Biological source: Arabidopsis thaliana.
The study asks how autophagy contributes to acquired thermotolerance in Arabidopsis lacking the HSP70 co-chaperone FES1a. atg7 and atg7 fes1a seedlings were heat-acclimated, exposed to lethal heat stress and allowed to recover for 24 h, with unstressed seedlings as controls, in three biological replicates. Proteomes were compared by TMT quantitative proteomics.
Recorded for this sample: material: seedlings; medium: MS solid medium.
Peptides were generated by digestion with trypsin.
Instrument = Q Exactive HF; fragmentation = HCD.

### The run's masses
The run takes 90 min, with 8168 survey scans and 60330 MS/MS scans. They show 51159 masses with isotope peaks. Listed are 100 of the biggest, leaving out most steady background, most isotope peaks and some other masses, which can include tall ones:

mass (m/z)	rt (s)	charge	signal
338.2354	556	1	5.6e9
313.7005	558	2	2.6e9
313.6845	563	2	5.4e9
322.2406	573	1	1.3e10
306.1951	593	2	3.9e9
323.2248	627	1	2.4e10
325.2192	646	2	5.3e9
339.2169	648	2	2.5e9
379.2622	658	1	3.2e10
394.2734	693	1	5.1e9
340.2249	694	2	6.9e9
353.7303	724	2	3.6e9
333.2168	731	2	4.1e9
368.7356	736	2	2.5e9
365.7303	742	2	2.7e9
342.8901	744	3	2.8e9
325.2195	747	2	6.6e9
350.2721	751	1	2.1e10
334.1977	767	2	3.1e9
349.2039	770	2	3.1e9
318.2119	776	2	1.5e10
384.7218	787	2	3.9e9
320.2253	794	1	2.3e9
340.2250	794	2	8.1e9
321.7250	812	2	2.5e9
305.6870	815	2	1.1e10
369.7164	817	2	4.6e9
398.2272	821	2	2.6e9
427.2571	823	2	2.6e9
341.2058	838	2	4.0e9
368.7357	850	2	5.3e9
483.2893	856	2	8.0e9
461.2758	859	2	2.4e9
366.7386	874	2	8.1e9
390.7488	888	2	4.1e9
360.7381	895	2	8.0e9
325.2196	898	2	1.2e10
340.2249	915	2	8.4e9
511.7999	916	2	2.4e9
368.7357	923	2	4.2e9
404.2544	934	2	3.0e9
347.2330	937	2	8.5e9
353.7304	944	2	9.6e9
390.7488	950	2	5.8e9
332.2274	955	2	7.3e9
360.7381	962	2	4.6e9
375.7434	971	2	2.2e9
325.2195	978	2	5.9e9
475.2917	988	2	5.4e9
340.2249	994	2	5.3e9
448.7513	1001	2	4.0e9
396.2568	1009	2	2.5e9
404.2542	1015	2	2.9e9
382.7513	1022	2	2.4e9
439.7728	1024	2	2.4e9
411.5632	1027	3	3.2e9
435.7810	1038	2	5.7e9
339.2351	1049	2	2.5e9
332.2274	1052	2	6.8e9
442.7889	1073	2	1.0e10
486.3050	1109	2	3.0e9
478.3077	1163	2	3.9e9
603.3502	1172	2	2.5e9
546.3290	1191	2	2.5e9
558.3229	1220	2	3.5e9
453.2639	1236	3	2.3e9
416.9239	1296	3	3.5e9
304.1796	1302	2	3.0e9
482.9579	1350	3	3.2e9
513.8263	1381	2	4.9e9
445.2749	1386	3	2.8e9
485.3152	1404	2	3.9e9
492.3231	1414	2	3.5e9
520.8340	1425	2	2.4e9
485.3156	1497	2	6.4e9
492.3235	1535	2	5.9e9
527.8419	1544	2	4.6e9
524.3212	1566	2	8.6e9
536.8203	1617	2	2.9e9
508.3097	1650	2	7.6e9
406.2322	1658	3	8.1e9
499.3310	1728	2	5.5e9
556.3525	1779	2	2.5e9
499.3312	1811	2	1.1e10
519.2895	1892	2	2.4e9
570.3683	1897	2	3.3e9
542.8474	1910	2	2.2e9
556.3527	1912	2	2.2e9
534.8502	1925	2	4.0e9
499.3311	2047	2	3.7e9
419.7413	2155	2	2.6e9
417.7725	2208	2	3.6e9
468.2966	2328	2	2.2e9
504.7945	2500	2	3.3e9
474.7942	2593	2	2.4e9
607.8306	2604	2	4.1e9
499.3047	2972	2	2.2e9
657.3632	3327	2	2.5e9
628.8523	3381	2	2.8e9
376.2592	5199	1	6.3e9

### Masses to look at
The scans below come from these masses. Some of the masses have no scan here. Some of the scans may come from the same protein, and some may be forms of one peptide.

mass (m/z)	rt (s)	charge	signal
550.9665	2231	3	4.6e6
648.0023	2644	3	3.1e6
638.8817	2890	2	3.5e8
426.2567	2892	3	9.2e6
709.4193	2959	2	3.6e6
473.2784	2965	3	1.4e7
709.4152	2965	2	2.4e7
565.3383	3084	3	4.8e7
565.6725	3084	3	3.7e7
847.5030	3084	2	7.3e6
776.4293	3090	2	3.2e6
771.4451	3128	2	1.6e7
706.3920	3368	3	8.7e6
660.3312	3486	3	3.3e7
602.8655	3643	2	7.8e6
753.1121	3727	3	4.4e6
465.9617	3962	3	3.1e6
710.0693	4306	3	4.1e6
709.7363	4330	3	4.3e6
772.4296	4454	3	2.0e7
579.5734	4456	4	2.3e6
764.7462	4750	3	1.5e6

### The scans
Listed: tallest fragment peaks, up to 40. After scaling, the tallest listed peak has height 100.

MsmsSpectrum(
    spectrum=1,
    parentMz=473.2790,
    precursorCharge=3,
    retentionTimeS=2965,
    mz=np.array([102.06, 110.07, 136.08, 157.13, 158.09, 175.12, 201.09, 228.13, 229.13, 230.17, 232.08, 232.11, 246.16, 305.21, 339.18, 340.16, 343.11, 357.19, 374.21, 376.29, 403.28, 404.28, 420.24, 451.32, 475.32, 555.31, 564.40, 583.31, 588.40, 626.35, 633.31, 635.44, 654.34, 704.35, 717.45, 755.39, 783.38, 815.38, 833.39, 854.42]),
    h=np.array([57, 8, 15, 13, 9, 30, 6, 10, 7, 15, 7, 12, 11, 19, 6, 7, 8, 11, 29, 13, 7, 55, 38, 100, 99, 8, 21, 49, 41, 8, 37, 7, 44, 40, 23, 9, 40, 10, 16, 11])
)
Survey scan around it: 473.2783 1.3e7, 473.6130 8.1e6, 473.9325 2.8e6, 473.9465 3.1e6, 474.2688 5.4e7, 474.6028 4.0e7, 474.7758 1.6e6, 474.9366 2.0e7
Fragment annotation:
  451.32 y1 +K[+304.2071]
  564.40 y2 +I
  635.44 y3 +A
  420.24 b1 +[+304.2071]-D
  583.31 b2 +Y
  654.34 b3 +A
  783.38 b4 +E
  854.42 b5 +A
  555.31 a2
  626.35 a3
  755.39 a4
  102.06 immonium E
  136.08 immonium Y
  305.21 tag ion
Best hit: [+304.2071]-DYAEAIK[+304.2071] (confidence 99%)
Probably mixed in: [+304.2071]-VALEAC[+57.0215]VQAR (3+), giving y1 175.12, y2 246.16, y3 374.21, b2 475.32, b3 588.40, y5 633.31, y6 704.35, b4 717.45, y7 833.39

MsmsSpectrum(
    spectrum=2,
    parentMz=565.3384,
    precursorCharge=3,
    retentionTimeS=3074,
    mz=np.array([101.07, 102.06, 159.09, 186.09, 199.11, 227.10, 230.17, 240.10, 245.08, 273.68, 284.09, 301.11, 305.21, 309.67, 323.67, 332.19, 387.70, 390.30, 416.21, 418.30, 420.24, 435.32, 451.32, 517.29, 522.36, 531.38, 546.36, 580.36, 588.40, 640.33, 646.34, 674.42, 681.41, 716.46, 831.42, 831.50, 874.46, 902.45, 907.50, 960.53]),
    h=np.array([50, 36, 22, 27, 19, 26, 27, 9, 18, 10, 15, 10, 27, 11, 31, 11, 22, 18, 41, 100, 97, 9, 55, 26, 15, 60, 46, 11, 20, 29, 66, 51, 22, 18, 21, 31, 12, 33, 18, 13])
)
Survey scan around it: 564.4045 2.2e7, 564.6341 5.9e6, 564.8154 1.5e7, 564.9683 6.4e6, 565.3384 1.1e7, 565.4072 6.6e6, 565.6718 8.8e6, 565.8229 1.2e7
Fragment annotation:
  451.32 y1 +K[+304.2071]
  580.36 y2 +E
  681.41 y3 +T
  907.50 y5 +PE
  418.30 b1 +[+304.2071]-L
  546.36 b2 +Q
  674.42 b3 +Q
  390.30 a1
  101.07 immonium Q
  102.06 immonium E
  305.21 tag ion
Best hit: [+304.2071]-LQQLPETEK[+304.2071] (confidence 99%)

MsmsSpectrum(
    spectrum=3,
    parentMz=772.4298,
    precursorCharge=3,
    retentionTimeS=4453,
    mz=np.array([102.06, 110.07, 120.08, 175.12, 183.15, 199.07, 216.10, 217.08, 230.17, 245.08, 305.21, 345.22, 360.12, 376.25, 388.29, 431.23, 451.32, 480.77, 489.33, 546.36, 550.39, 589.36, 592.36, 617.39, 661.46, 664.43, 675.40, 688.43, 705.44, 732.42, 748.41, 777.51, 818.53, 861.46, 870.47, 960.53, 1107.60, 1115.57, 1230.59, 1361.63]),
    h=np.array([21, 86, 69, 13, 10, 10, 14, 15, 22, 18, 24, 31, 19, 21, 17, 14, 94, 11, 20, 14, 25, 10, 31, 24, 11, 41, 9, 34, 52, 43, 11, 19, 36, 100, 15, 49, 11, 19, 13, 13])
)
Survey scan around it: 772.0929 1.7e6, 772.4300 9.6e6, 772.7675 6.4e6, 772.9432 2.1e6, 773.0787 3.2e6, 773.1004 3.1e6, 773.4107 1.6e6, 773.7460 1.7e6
Fragment annotation:
  451.32 y1 +K[+304.2071]
  550.39 y2 +V
  664.43 y3 +N
  777.51 y4 +L
  376.25 b1 +[+304.2071]-A
  489.33 b2 +L
  546.36 b3 +G
  617.39 b4 +A
  732.42 b5 +D
  861.46 b6 +E
  960.53 b7 +V
  1107.60 b8 +F
  199.07 internal SE-H2O
  216.10 internal SQ
  217.08 internal SE
  245.08 internal DE
  102.06 immonium E
  120.08 immonium F
  305.21 tag ion
Best hit: [+304.2071]-ALGADEVFSESQLNVK[+304.2071] (confidence 99%)

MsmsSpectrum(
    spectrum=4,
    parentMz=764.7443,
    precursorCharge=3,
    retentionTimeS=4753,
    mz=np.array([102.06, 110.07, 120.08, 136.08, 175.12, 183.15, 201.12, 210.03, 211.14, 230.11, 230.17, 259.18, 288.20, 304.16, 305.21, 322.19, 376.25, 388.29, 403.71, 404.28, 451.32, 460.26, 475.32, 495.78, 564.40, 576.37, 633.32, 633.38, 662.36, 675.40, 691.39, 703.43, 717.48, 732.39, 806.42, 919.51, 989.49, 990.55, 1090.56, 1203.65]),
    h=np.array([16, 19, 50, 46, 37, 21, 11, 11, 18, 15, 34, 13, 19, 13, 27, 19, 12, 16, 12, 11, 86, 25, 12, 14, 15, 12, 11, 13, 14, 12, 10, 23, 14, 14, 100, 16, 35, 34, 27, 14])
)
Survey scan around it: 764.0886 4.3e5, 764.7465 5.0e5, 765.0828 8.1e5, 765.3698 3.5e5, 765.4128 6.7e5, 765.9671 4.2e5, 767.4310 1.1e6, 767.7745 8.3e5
Fragment annotation:
  175.12 y1 +R
  304.16 y2 +E
  633.32 y5 +ISE
  732.39 y6 +V
  989.49 y9 +GAE
  376.25 b1 +[+304.2071]-A
  576.37 b3 +SL
  691.39 b4 +D
  806.42 b5 +D
  919.51 b6 +L
  990.55 b7 +A
  230.11 internal TGA
  102.06 immonium E
  305.21 tag ion
Best hit: [+304.2071]-ASLDDLAVLTGAEVISEER (confidence 99%)

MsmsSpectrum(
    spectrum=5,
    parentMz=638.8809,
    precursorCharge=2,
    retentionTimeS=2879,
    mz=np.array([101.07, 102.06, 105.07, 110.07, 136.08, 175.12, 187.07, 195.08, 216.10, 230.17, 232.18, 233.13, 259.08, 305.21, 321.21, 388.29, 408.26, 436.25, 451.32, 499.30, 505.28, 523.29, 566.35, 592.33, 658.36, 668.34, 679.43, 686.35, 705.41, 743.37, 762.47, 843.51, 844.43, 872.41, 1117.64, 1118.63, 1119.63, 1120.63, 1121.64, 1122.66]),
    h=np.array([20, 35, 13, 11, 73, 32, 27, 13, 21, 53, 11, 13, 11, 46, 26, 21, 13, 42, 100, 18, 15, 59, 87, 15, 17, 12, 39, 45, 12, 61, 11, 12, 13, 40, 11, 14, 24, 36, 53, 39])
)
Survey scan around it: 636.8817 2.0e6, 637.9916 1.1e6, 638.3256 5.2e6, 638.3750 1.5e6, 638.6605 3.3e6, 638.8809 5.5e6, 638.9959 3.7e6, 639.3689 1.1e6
Fragment annotation:
  175.12 y1 +R
  843.51 y8
  592.33 b3 +[+304.2071]-ESA
  705.41 b4 +I
  101.07 immonium Q
  102.06 immonium E
  305.21 tag ion
Best hit: [+304.2071]-ESAIAQVVR (confidence 90%)
Probably mixed in: [+304.2071]-MSYGESQM[+15.9949]LDK[+304.2071] (3+), giving y1 451.32, b2 523.29, y2 566.35, y3 679.43, b3 686.35, b4 743.37, b5 872.41

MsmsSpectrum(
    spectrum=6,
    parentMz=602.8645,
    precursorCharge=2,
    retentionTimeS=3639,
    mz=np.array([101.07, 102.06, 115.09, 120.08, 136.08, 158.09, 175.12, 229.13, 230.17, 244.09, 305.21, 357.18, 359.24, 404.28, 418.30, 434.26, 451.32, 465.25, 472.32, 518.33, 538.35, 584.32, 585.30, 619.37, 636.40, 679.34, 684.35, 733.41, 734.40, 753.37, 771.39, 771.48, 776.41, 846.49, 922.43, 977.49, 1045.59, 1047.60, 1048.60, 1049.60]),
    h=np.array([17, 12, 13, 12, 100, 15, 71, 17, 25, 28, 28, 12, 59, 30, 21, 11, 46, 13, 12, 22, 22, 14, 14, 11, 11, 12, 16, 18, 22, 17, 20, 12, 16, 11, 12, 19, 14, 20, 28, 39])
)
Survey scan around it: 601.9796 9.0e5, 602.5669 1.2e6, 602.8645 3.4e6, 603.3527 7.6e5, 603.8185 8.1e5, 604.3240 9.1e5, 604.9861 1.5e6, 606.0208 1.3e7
Fragment annotation:
  175.12 y1 +R
  359.24 y3 +IA
  472.32 y4 +L
  771.48 y7 +IGE
  434.26 b1 +[+304.2071]-E
  733.41 b4 +IGE
  846.49 b5 +L
  158.09 y1-NH3
  229.13 y2-NH3
  102.06 immonium E
  305.21 tag ion
Best hit: [+304.2071]-EIGELIAR (confidence 95%)

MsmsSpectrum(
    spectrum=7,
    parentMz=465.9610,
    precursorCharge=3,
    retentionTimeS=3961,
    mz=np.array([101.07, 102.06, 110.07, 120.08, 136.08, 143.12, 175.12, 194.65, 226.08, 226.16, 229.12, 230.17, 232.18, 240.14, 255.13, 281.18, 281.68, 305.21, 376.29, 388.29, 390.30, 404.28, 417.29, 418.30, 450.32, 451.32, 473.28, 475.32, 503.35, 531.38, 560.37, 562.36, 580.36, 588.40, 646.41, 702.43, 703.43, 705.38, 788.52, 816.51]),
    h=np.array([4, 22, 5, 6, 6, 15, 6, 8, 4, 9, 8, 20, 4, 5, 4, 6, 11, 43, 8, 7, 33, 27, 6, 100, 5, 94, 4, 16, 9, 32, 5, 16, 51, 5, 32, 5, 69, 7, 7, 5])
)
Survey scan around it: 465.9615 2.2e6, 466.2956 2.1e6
Fragment annotation:
  451.32 y1 +K[+304.2071]
  226.16 y1++
  580.36 y2 +E
  418.30 b1 +[+304.2071]-L
  531.38 b2 +L
  646.41 b3 +D
  703.43 b4 +G
  816.51 b5 +L
  562.36 y2-H2O
  281.68 y2-H2O++
  390.30 a1
  788.52 a5
  229.12 internal LD
  102.06 immonium E
  305.21 tag ion
Best hit: [+304.2071]-LLDGLEK[+304.2071] (confidence 90%); or [+304.2071]-LIDGLEK[+304.2071] (confidence 5%)

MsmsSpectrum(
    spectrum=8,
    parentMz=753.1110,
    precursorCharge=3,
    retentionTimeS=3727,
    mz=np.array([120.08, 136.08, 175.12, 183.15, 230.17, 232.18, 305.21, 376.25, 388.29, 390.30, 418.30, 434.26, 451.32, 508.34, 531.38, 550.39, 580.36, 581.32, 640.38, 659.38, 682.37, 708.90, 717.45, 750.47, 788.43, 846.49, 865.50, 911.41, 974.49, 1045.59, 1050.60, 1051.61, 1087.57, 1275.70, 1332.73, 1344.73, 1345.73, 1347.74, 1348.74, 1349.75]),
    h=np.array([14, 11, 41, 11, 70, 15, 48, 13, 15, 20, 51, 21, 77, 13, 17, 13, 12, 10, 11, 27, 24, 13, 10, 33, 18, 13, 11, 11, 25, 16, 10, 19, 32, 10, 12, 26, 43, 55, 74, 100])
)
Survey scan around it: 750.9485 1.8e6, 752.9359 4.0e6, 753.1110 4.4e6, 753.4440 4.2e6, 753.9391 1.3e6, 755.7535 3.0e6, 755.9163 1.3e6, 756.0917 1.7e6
Fragment annotation:
  451.32 y1 +K[+304.2071]
  580.36 y2 +E
  750.47 y4 +GL
  865.50 y5 +D
  434.26 b1 +[+304.2071]-E
  640.38 b6++
  305.21 tag ion
Best hit: [+304.2071]-EENK[+304.2071]GLLDGLEK[+304.2071] (confidence 99%)
Probably mixed in: [+304.2071]-LLGEEAAGITAR (2+), giving y1 175.12, b2 531.38, y7 659.38, b4 717.45, y8 788.43, b5 846.49, y10 974.49, b8 1045.59, y11 1087.57

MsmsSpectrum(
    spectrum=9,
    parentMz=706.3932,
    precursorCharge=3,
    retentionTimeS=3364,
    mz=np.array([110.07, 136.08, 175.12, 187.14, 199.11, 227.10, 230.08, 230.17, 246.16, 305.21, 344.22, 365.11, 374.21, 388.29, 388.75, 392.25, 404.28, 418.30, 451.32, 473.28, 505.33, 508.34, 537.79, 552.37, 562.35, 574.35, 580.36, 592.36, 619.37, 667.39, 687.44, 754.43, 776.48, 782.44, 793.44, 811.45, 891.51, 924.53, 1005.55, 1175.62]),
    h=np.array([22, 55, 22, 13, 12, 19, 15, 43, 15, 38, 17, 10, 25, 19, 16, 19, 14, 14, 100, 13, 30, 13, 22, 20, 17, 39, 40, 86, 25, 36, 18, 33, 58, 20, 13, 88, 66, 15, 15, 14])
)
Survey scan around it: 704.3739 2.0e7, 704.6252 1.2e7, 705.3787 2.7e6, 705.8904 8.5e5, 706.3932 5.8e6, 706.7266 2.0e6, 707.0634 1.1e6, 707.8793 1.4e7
Fragment annotation:
  451.32 y1 +K[+304.2071]
  580.36 y2 +E
  667.39 y3 +S
  754.43 y4 +S
  811.45 y5 +G
  924.53 y6 +I
  392.25 b1 +[+304.2071]-S
  505.33 b2 +L
  592.36 b3 +S
  776.48 b5 +LA
  891.51 b6 +D
  1005.55 b7 +N
  562.35 y2-H2O
  793.44 y5-H2O
  574.35 b3-H2O
  687.44 b4-H2O
  1175.62 b9-H2O
  230.08 internal DN
  305.21 tag ion
Best hit: [+304.2071]-SLSLADNSTIGSSEK[+304.2071] (confidence 99%)

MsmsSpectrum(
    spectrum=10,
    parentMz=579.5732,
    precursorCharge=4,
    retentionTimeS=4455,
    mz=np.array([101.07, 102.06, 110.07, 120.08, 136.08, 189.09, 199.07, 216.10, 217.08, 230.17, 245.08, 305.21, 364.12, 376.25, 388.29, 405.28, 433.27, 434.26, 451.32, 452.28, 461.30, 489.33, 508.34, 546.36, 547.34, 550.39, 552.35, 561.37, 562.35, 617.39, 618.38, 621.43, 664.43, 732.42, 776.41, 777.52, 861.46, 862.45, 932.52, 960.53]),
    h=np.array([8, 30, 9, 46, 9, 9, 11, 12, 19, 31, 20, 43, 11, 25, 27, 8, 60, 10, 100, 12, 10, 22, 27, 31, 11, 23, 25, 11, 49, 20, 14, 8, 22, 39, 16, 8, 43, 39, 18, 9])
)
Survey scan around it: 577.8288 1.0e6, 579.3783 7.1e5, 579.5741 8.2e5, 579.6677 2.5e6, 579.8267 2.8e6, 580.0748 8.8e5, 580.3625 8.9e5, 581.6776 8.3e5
Same neutral mass as scan 3, in a different charge state and at about the same time. Recurring here: scan 3's b4, b5, b6, b7, y1, y2, y3 and y4.
Fragment annotation:
  451.32 y1 +K[+304.2071]
  550.39 y2 +V
  664.43 y3 +N
  777.52 y4 +L
  376.25 b1 +[+304.2071]-A
  489.33 b2 +L
  546.36 b3 +G
  617.39 b4 +A
  732.42 b5 +D
  861.46 b6 +E
  960.53 b7 +V
  189.09 internal SE-CO
  199.07 internal SE-H2O
  216.10 internal SQ
  217.08 internal SE
  245.08 internal DE
  101.07 immonium Q
  102.06 immonium E
  120.08 immonium F
  305.21 tag ion
Best hit: [+304.2071]-ALGADEVFSESQLNVK[+304.2071] (confidence 99%)

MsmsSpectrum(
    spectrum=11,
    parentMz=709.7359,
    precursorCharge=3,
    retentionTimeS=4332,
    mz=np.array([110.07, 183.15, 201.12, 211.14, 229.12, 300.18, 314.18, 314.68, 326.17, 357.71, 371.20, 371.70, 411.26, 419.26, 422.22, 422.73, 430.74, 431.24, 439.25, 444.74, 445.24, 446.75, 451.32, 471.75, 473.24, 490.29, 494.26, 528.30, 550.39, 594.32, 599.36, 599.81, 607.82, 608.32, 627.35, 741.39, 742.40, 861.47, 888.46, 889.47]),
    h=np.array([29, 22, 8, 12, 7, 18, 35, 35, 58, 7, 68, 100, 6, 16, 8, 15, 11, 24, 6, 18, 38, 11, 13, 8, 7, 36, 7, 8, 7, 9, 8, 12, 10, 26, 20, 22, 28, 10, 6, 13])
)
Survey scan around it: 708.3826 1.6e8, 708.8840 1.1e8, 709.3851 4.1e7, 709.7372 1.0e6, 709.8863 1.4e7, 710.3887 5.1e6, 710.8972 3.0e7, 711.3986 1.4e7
Fragment annotation:
  451.32 y1 +K[+304.2071]
  550.39 y2 +V
  411.26 y5++ +AEA
  594.32 b3 +[+304.2071]-AAM[+15.9949]
Best hit: [+304.2071]-AAM[+15.9949]LQGVSEVAEAVK[+304.2071] (confidence 90%)

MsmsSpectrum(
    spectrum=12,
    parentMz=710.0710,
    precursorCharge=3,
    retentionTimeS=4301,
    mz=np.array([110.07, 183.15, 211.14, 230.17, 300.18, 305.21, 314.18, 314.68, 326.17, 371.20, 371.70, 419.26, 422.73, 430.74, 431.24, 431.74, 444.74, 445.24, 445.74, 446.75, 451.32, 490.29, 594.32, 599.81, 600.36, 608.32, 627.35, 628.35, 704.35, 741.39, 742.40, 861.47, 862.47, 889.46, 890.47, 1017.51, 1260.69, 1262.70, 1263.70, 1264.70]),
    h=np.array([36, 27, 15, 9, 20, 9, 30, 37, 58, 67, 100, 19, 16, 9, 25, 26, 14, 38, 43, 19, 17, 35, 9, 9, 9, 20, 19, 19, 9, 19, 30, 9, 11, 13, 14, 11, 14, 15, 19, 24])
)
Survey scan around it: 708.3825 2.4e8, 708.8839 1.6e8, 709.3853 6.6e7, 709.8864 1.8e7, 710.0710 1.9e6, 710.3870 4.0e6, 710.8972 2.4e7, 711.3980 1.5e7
Fragment annotation:
  451.32 y1 +K[+304.2071]
  594.32 b3 +[+304.2071]-AAM[+15.9949]
  305.21 tag ion
Best hit: [+304.2071]-AAM[+15.9949]LQGVSEVAEAVK[+304.2071] selected as M+1 (confidence 20%); or [+304.2071]-HSVGGC[+57.0215]K[+304.2071]DEVK[+304.2071] (confidence 15%)

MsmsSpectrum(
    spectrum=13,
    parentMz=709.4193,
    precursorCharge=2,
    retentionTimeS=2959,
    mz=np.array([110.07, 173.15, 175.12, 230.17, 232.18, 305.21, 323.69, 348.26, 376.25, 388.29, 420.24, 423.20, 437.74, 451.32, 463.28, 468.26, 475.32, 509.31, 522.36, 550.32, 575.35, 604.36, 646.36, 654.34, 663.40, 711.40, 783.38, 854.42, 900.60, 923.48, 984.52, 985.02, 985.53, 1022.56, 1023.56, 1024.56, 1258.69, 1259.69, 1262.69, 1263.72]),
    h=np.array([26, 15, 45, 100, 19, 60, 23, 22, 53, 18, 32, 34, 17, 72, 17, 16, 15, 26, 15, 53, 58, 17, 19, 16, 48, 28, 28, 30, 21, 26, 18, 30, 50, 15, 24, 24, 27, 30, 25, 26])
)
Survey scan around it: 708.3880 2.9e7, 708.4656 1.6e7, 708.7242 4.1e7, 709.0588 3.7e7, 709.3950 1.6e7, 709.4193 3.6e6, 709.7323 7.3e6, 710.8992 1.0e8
Fragment annotation:
  451.32 y1 +K[+304.2071]
  522.36 y2 +A
  420.24 b1 +[+304.2071]-D
  110.07 immonium H
  305.21 tag ion
Best hit: [+304.2071]-DPHELAK[+304.2071] (confidence 60%); or [+304.2071]-DYAEAIK[+304.2071] (confidence 15%)

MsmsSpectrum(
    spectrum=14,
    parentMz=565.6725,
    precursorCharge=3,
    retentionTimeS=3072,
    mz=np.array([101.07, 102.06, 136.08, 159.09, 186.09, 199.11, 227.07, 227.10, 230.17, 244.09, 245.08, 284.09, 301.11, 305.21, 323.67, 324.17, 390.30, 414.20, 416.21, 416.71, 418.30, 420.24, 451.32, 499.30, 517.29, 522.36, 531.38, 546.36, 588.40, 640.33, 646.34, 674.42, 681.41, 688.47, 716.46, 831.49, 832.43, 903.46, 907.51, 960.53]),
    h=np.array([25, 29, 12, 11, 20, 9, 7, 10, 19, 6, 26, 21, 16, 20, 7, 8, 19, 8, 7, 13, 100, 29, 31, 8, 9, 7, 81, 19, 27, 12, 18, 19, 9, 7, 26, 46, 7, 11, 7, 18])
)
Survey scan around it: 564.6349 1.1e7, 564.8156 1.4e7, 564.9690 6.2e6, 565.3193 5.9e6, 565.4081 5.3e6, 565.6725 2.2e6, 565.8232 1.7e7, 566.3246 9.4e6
Fragment annotation:
  451.32 y1 +K[+304.2071]
  681.41 y3 +TE
  907.51 y5 +PE
  418.30 b1 +[+304.2071]-L
  546.36 b2 +Q
  674.42 b3 +Q
  390.30 a1
  101.07 immonium Q
  102.06 immonium E
  305.21 tag ion
Best hit: [+304.2071]-LQQLPETEK[+304.2071] selected as M+1 (confidence 99%)

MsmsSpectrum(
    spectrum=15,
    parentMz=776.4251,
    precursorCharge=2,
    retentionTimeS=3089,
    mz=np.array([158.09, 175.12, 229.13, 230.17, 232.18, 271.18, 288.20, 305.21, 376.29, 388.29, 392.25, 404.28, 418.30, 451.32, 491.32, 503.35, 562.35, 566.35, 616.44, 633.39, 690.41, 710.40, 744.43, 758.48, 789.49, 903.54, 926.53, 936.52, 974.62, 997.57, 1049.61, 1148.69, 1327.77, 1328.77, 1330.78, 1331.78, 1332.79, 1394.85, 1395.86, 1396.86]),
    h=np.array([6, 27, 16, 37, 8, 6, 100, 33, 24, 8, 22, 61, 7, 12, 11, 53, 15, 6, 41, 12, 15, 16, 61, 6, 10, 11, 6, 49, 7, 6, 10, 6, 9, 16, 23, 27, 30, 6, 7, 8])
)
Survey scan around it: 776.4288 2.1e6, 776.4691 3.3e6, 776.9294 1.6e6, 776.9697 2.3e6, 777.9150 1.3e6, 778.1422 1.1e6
Fragment annotation:
  175.12 y1 +R
  288.20 y2 +L
  392.25 b1 +[+304.2071]-S
  491.32 b2 +V
  562.35 b3 +A
  633.39 b4 +A
  690.41 b5 +G
  158.09 y1-NH3
  271.18 y2-NH3
  744.43 prec-CH4SO++
  305.21 tag ion
Best hit: [+304.2071]-SVAAGVNVM[+15.9949]DLR (confidence 99%)

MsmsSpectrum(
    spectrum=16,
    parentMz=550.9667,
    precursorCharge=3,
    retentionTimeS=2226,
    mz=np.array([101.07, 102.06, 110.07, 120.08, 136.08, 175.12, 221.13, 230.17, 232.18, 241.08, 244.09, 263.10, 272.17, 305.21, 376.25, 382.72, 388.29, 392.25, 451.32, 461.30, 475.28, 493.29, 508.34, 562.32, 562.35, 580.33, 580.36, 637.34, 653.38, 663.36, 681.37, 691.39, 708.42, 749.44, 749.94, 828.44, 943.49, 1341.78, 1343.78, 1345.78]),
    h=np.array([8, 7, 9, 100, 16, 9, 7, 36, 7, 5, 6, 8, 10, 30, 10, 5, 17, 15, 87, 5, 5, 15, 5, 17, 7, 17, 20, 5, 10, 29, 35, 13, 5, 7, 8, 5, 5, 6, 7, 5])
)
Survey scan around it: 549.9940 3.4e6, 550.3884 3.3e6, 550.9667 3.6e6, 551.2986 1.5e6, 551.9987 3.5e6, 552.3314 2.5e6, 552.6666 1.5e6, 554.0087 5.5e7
Fragment annotation:
  451.32 y1 +K[+304.2071]
  580.36 y2 +E
  708.42 y3 +Q
  392.25 b1 +[+304.2071]-S
  493.29 b2 +T
  580.33 b3 +S
  681.37 b4 +T
  828.44 b5 +F
  562.35 y2-H2O
  691.39 y3-NH3
  475.28 b2-H2O
  562.32 b3-H2O
  663.36 b4-H2O
  653.38 a4
  244.09 internal DQ
  263.10 internal FD
  101.07 immonium Q
  102.06 immonium E
  120.08 immonium F
  305.21 tag ion
Best hit: [+304.2071]-STSTFDQEK[+304.2071] (confidence 99%)

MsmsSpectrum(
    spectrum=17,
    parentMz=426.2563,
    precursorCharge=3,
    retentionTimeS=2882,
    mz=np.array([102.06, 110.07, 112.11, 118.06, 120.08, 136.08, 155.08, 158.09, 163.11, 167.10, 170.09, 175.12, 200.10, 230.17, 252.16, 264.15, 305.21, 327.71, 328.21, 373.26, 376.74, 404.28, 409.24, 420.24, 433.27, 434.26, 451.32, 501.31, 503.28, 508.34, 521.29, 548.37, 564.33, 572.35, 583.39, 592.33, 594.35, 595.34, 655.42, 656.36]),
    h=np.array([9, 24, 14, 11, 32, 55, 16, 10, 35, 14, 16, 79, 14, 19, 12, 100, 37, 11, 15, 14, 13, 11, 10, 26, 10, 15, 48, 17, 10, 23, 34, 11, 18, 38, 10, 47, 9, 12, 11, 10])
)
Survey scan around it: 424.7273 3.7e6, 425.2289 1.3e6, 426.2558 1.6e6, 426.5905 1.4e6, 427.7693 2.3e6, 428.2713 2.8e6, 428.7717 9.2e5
Fragment annotation:
  175.12 y1 +R
  373.26 y3 +VV
  501.31 y4 +Q
  572.35 y5 +A
  434.26 b1 +[+304.2071]-E
  521.29 b2 +S
  592.33 b3 +A
  158.09 y1-NH3
  503.28 b2-H2O
  564.33 a3
  102.06 immonium E
  305.21 tag ion
Best hit: [+304.2071]-ESAIAQVVR (confidence 99%)

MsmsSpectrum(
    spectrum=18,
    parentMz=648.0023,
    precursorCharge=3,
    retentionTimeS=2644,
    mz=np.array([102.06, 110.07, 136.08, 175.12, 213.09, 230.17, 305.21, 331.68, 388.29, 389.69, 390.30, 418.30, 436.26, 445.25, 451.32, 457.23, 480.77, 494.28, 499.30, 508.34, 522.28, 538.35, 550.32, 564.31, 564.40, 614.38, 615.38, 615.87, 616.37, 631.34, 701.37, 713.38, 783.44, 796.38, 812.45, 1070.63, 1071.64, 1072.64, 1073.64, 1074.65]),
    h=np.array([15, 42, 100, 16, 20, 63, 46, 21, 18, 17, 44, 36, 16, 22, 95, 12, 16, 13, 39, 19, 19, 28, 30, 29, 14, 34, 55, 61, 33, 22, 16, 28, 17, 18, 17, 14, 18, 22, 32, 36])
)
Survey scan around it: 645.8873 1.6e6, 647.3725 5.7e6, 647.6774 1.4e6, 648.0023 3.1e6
Fragment annotation:
  451.32 y1 +K[+304.2071]
  538.35 y2 +S
  783.44 y5 +GGM
  796.38 b5
  631.34 b4-H2O
  102.06 immonium E
  136.08 immonium Y
  305.21 tag ion
Best hit: [+304.2071]-EGGTM[+15.9949]VTYGGMSK[+304.2071] (confidence 90%)

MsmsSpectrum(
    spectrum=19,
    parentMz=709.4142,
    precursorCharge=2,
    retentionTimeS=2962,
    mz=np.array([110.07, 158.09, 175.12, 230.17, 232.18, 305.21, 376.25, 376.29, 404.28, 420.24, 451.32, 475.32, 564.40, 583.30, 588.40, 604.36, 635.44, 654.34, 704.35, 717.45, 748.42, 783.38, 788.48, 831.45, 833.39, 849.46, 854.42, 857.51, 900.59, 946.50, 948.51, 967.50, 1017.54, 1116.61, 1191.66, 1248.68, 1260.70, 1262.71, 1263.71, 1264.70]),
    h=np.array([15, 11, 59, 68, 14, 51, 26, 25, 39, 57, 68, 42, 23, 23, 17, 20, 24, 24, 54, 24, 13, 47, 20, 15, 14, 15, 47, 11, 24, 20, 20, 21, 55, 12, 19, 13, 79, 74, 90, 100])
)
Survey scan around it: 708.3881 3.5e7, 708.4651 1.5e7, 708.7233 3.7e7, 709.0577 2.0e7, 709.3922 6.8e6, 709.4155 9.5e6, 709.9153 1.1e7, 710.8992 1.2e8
Same neutral mass as scan 1, at another charge and at about the same time. The peaks in common include scan 1's b1, b2, b3, b4, b5, y1, y2 and y3.
Fragment annotation:
  451.32 y1 +K[+304.2071]
  564.40 y2 +I
  635.44 y3 +A
  420.24 b1 +[+304.2071]-D
  583.30 b2 +Y
  654.34 b3 +A
  783.38 b4 +E
  854.42 b5 +A
  967.50 b6 +I
  305.21 tag ion
Best hit: [+304.2071]-DYAEAIK[+304.2071] (confidence 99%)

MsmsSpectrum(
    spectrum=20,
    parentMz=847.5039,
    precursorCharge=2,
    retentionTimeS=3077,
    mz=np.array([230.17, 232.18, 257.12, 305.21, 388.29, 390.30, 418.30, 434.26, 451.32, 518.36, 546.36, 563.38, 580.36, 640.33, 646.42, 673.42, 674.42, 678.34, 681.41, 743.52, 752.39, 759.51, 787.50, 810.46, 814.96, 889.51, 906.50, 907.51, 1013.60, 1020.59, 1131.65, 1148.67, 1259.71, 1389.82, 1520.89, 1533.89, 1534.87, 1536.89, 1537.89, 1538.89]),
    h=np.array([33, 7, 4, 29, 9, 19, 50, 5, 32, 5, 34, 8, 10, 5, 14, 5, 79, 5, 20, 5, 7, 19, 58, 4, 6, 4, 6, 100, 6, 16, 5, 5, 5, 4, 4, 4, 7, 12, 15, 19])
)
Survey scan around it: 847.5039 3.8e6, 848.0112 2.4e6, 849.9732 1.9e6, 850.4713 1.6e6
Same neutral mass as scan 2, in a different charge state and at about the same time. Recurring here: scan 2's b1, b2, b3, y1, y2, y3 and y5.
Fragment annotation:
  451.32 y1 +K[+304.2071]
  580.36 y2 +E
  681.41 y3 +T
  810.46 y4 +E
  907.51 y5 +P
  1020.59 y6 +L
  418.30 b1 +[+304.2071]-L
  546.36 b2 +Q
  674.42 b3 +Q
  787.50 b4 +L
  1013.60 b6 +PE
  390.30 a1
  518.36 a2
  646.42 a3
  759.51 a4
  257.12 internal QQ
  305.21 tag ion
Best hit: [+304.2071]-LQQLPETEK[+304.2071] (confidence 99%)

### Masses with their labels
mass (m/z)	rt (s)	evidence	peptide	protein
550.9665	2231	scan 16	[+304.2071]-STSTFDQEK[+304.2071]	At3g13860
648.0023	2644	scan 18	[+304.2071]-EGGTM[+15.9949]VTYGGMSK[+304.2071]	At3g45770
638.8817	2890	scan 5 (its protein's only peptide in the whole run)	[+304.2071]-ESAIAQVVR	DGR2 (rests on one peptide)
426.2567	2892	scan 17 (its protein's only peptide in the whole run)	[+304.2071]-ESAIAQVVR	DGR2 (rests on one peptide)
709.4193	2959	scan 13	[+304.2071]-DPHELAK[+304.2071] (uncertain)	-
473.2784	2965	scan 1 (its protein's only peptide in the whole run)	[+304.2071]-DYAEAIK[+304.2071]	RPE (rests on one peptide)
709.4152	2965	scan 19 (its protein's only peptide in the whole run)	[+304.2071]-DYAEAIK[+304.2071]	RPE (rests on one peptide)
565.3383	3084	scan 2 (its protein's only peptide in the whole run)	[+304.2071]-LQQLPETEK[+304.2071]	PRS4 (rests on one peptide)
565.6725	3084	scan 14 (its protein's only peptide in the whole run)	[+304.2071]-LQQLPETEK[+304.2071] selected as M+1	PRS4 (rests on one peptide)
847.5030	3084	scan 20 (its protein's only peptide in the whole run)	[+304.2071]-LQQLPETEK[+304.2071]	PRS4 (rests on one peptide)
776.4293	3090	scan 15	[+304.2071]-SVAAGVNVM[+15.9949]DLR	At3g13860
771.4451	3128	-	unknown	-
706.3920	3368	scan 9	[+304.2071]-SLSLADNSTIGSSEK[+304.2071]	Uncharacterized protein At4g24090 (Q84W50)
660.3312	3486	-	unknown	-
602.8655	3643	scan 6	[+304.2071]-EIGELIAR	At3g13860
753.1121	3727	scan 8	[+304.2071]-EENK[+304.2071]GLLDGLEK[+304.2071]	Uncharacterized protein At4g24090 (Q84W50)
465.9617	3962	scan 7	[+304.2071]-LLDGLEK[+304.2071]	Uncharacterized protein At4g24090 (Q84W50)
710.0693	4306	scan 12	[+304.2071]-AAM[+15.9949]LQGVSEVAEAVK[+304.2071] selected as M+1 (only a guess)	At3g13860, if the peptide is right
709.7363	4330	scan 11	[+304.2071]-AAM[+15.9949]LQGVSEVAEAVK[+304.2071]	At3g13860
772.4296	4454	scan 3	[+304.2071]-ALGADEVFSESQLNVK[+304.2071]	At3g45770
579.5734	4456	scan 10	[+304.2071]-ALGADEVFSESQLNVK[+304.2071]	At3g45770
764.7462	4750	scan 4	[+304.2071]-ASLDDLAVLTGAEVISEER	At3g13860

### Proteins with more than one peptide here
- Scans 3, 10 and 18: 2 peptides of Enoyl-[acyl-carrier-protein] reductase, mitochondrial (At3g45770, Q8LCU7). These scans cover residues 232-247 and 280-292 of its 375 residues.
- Scans 4, 6, 11, 15 and 16: 5 peptides of Chaperonin CPN60-like 2, mitochondrial (At3g13860, Q93ZM7). These scans cover residues 44-58, 136-147, 187-194, 317-335 and 386-394 of its 572 residues. Scan 12 may belong here too.
- Scans 7, 8 and 9: 3 peptides of Uncharacterized protein At4g24090 (At4g24090, Q84W50). These scans cover residues 80-91 and 150-164 of its 308 residues.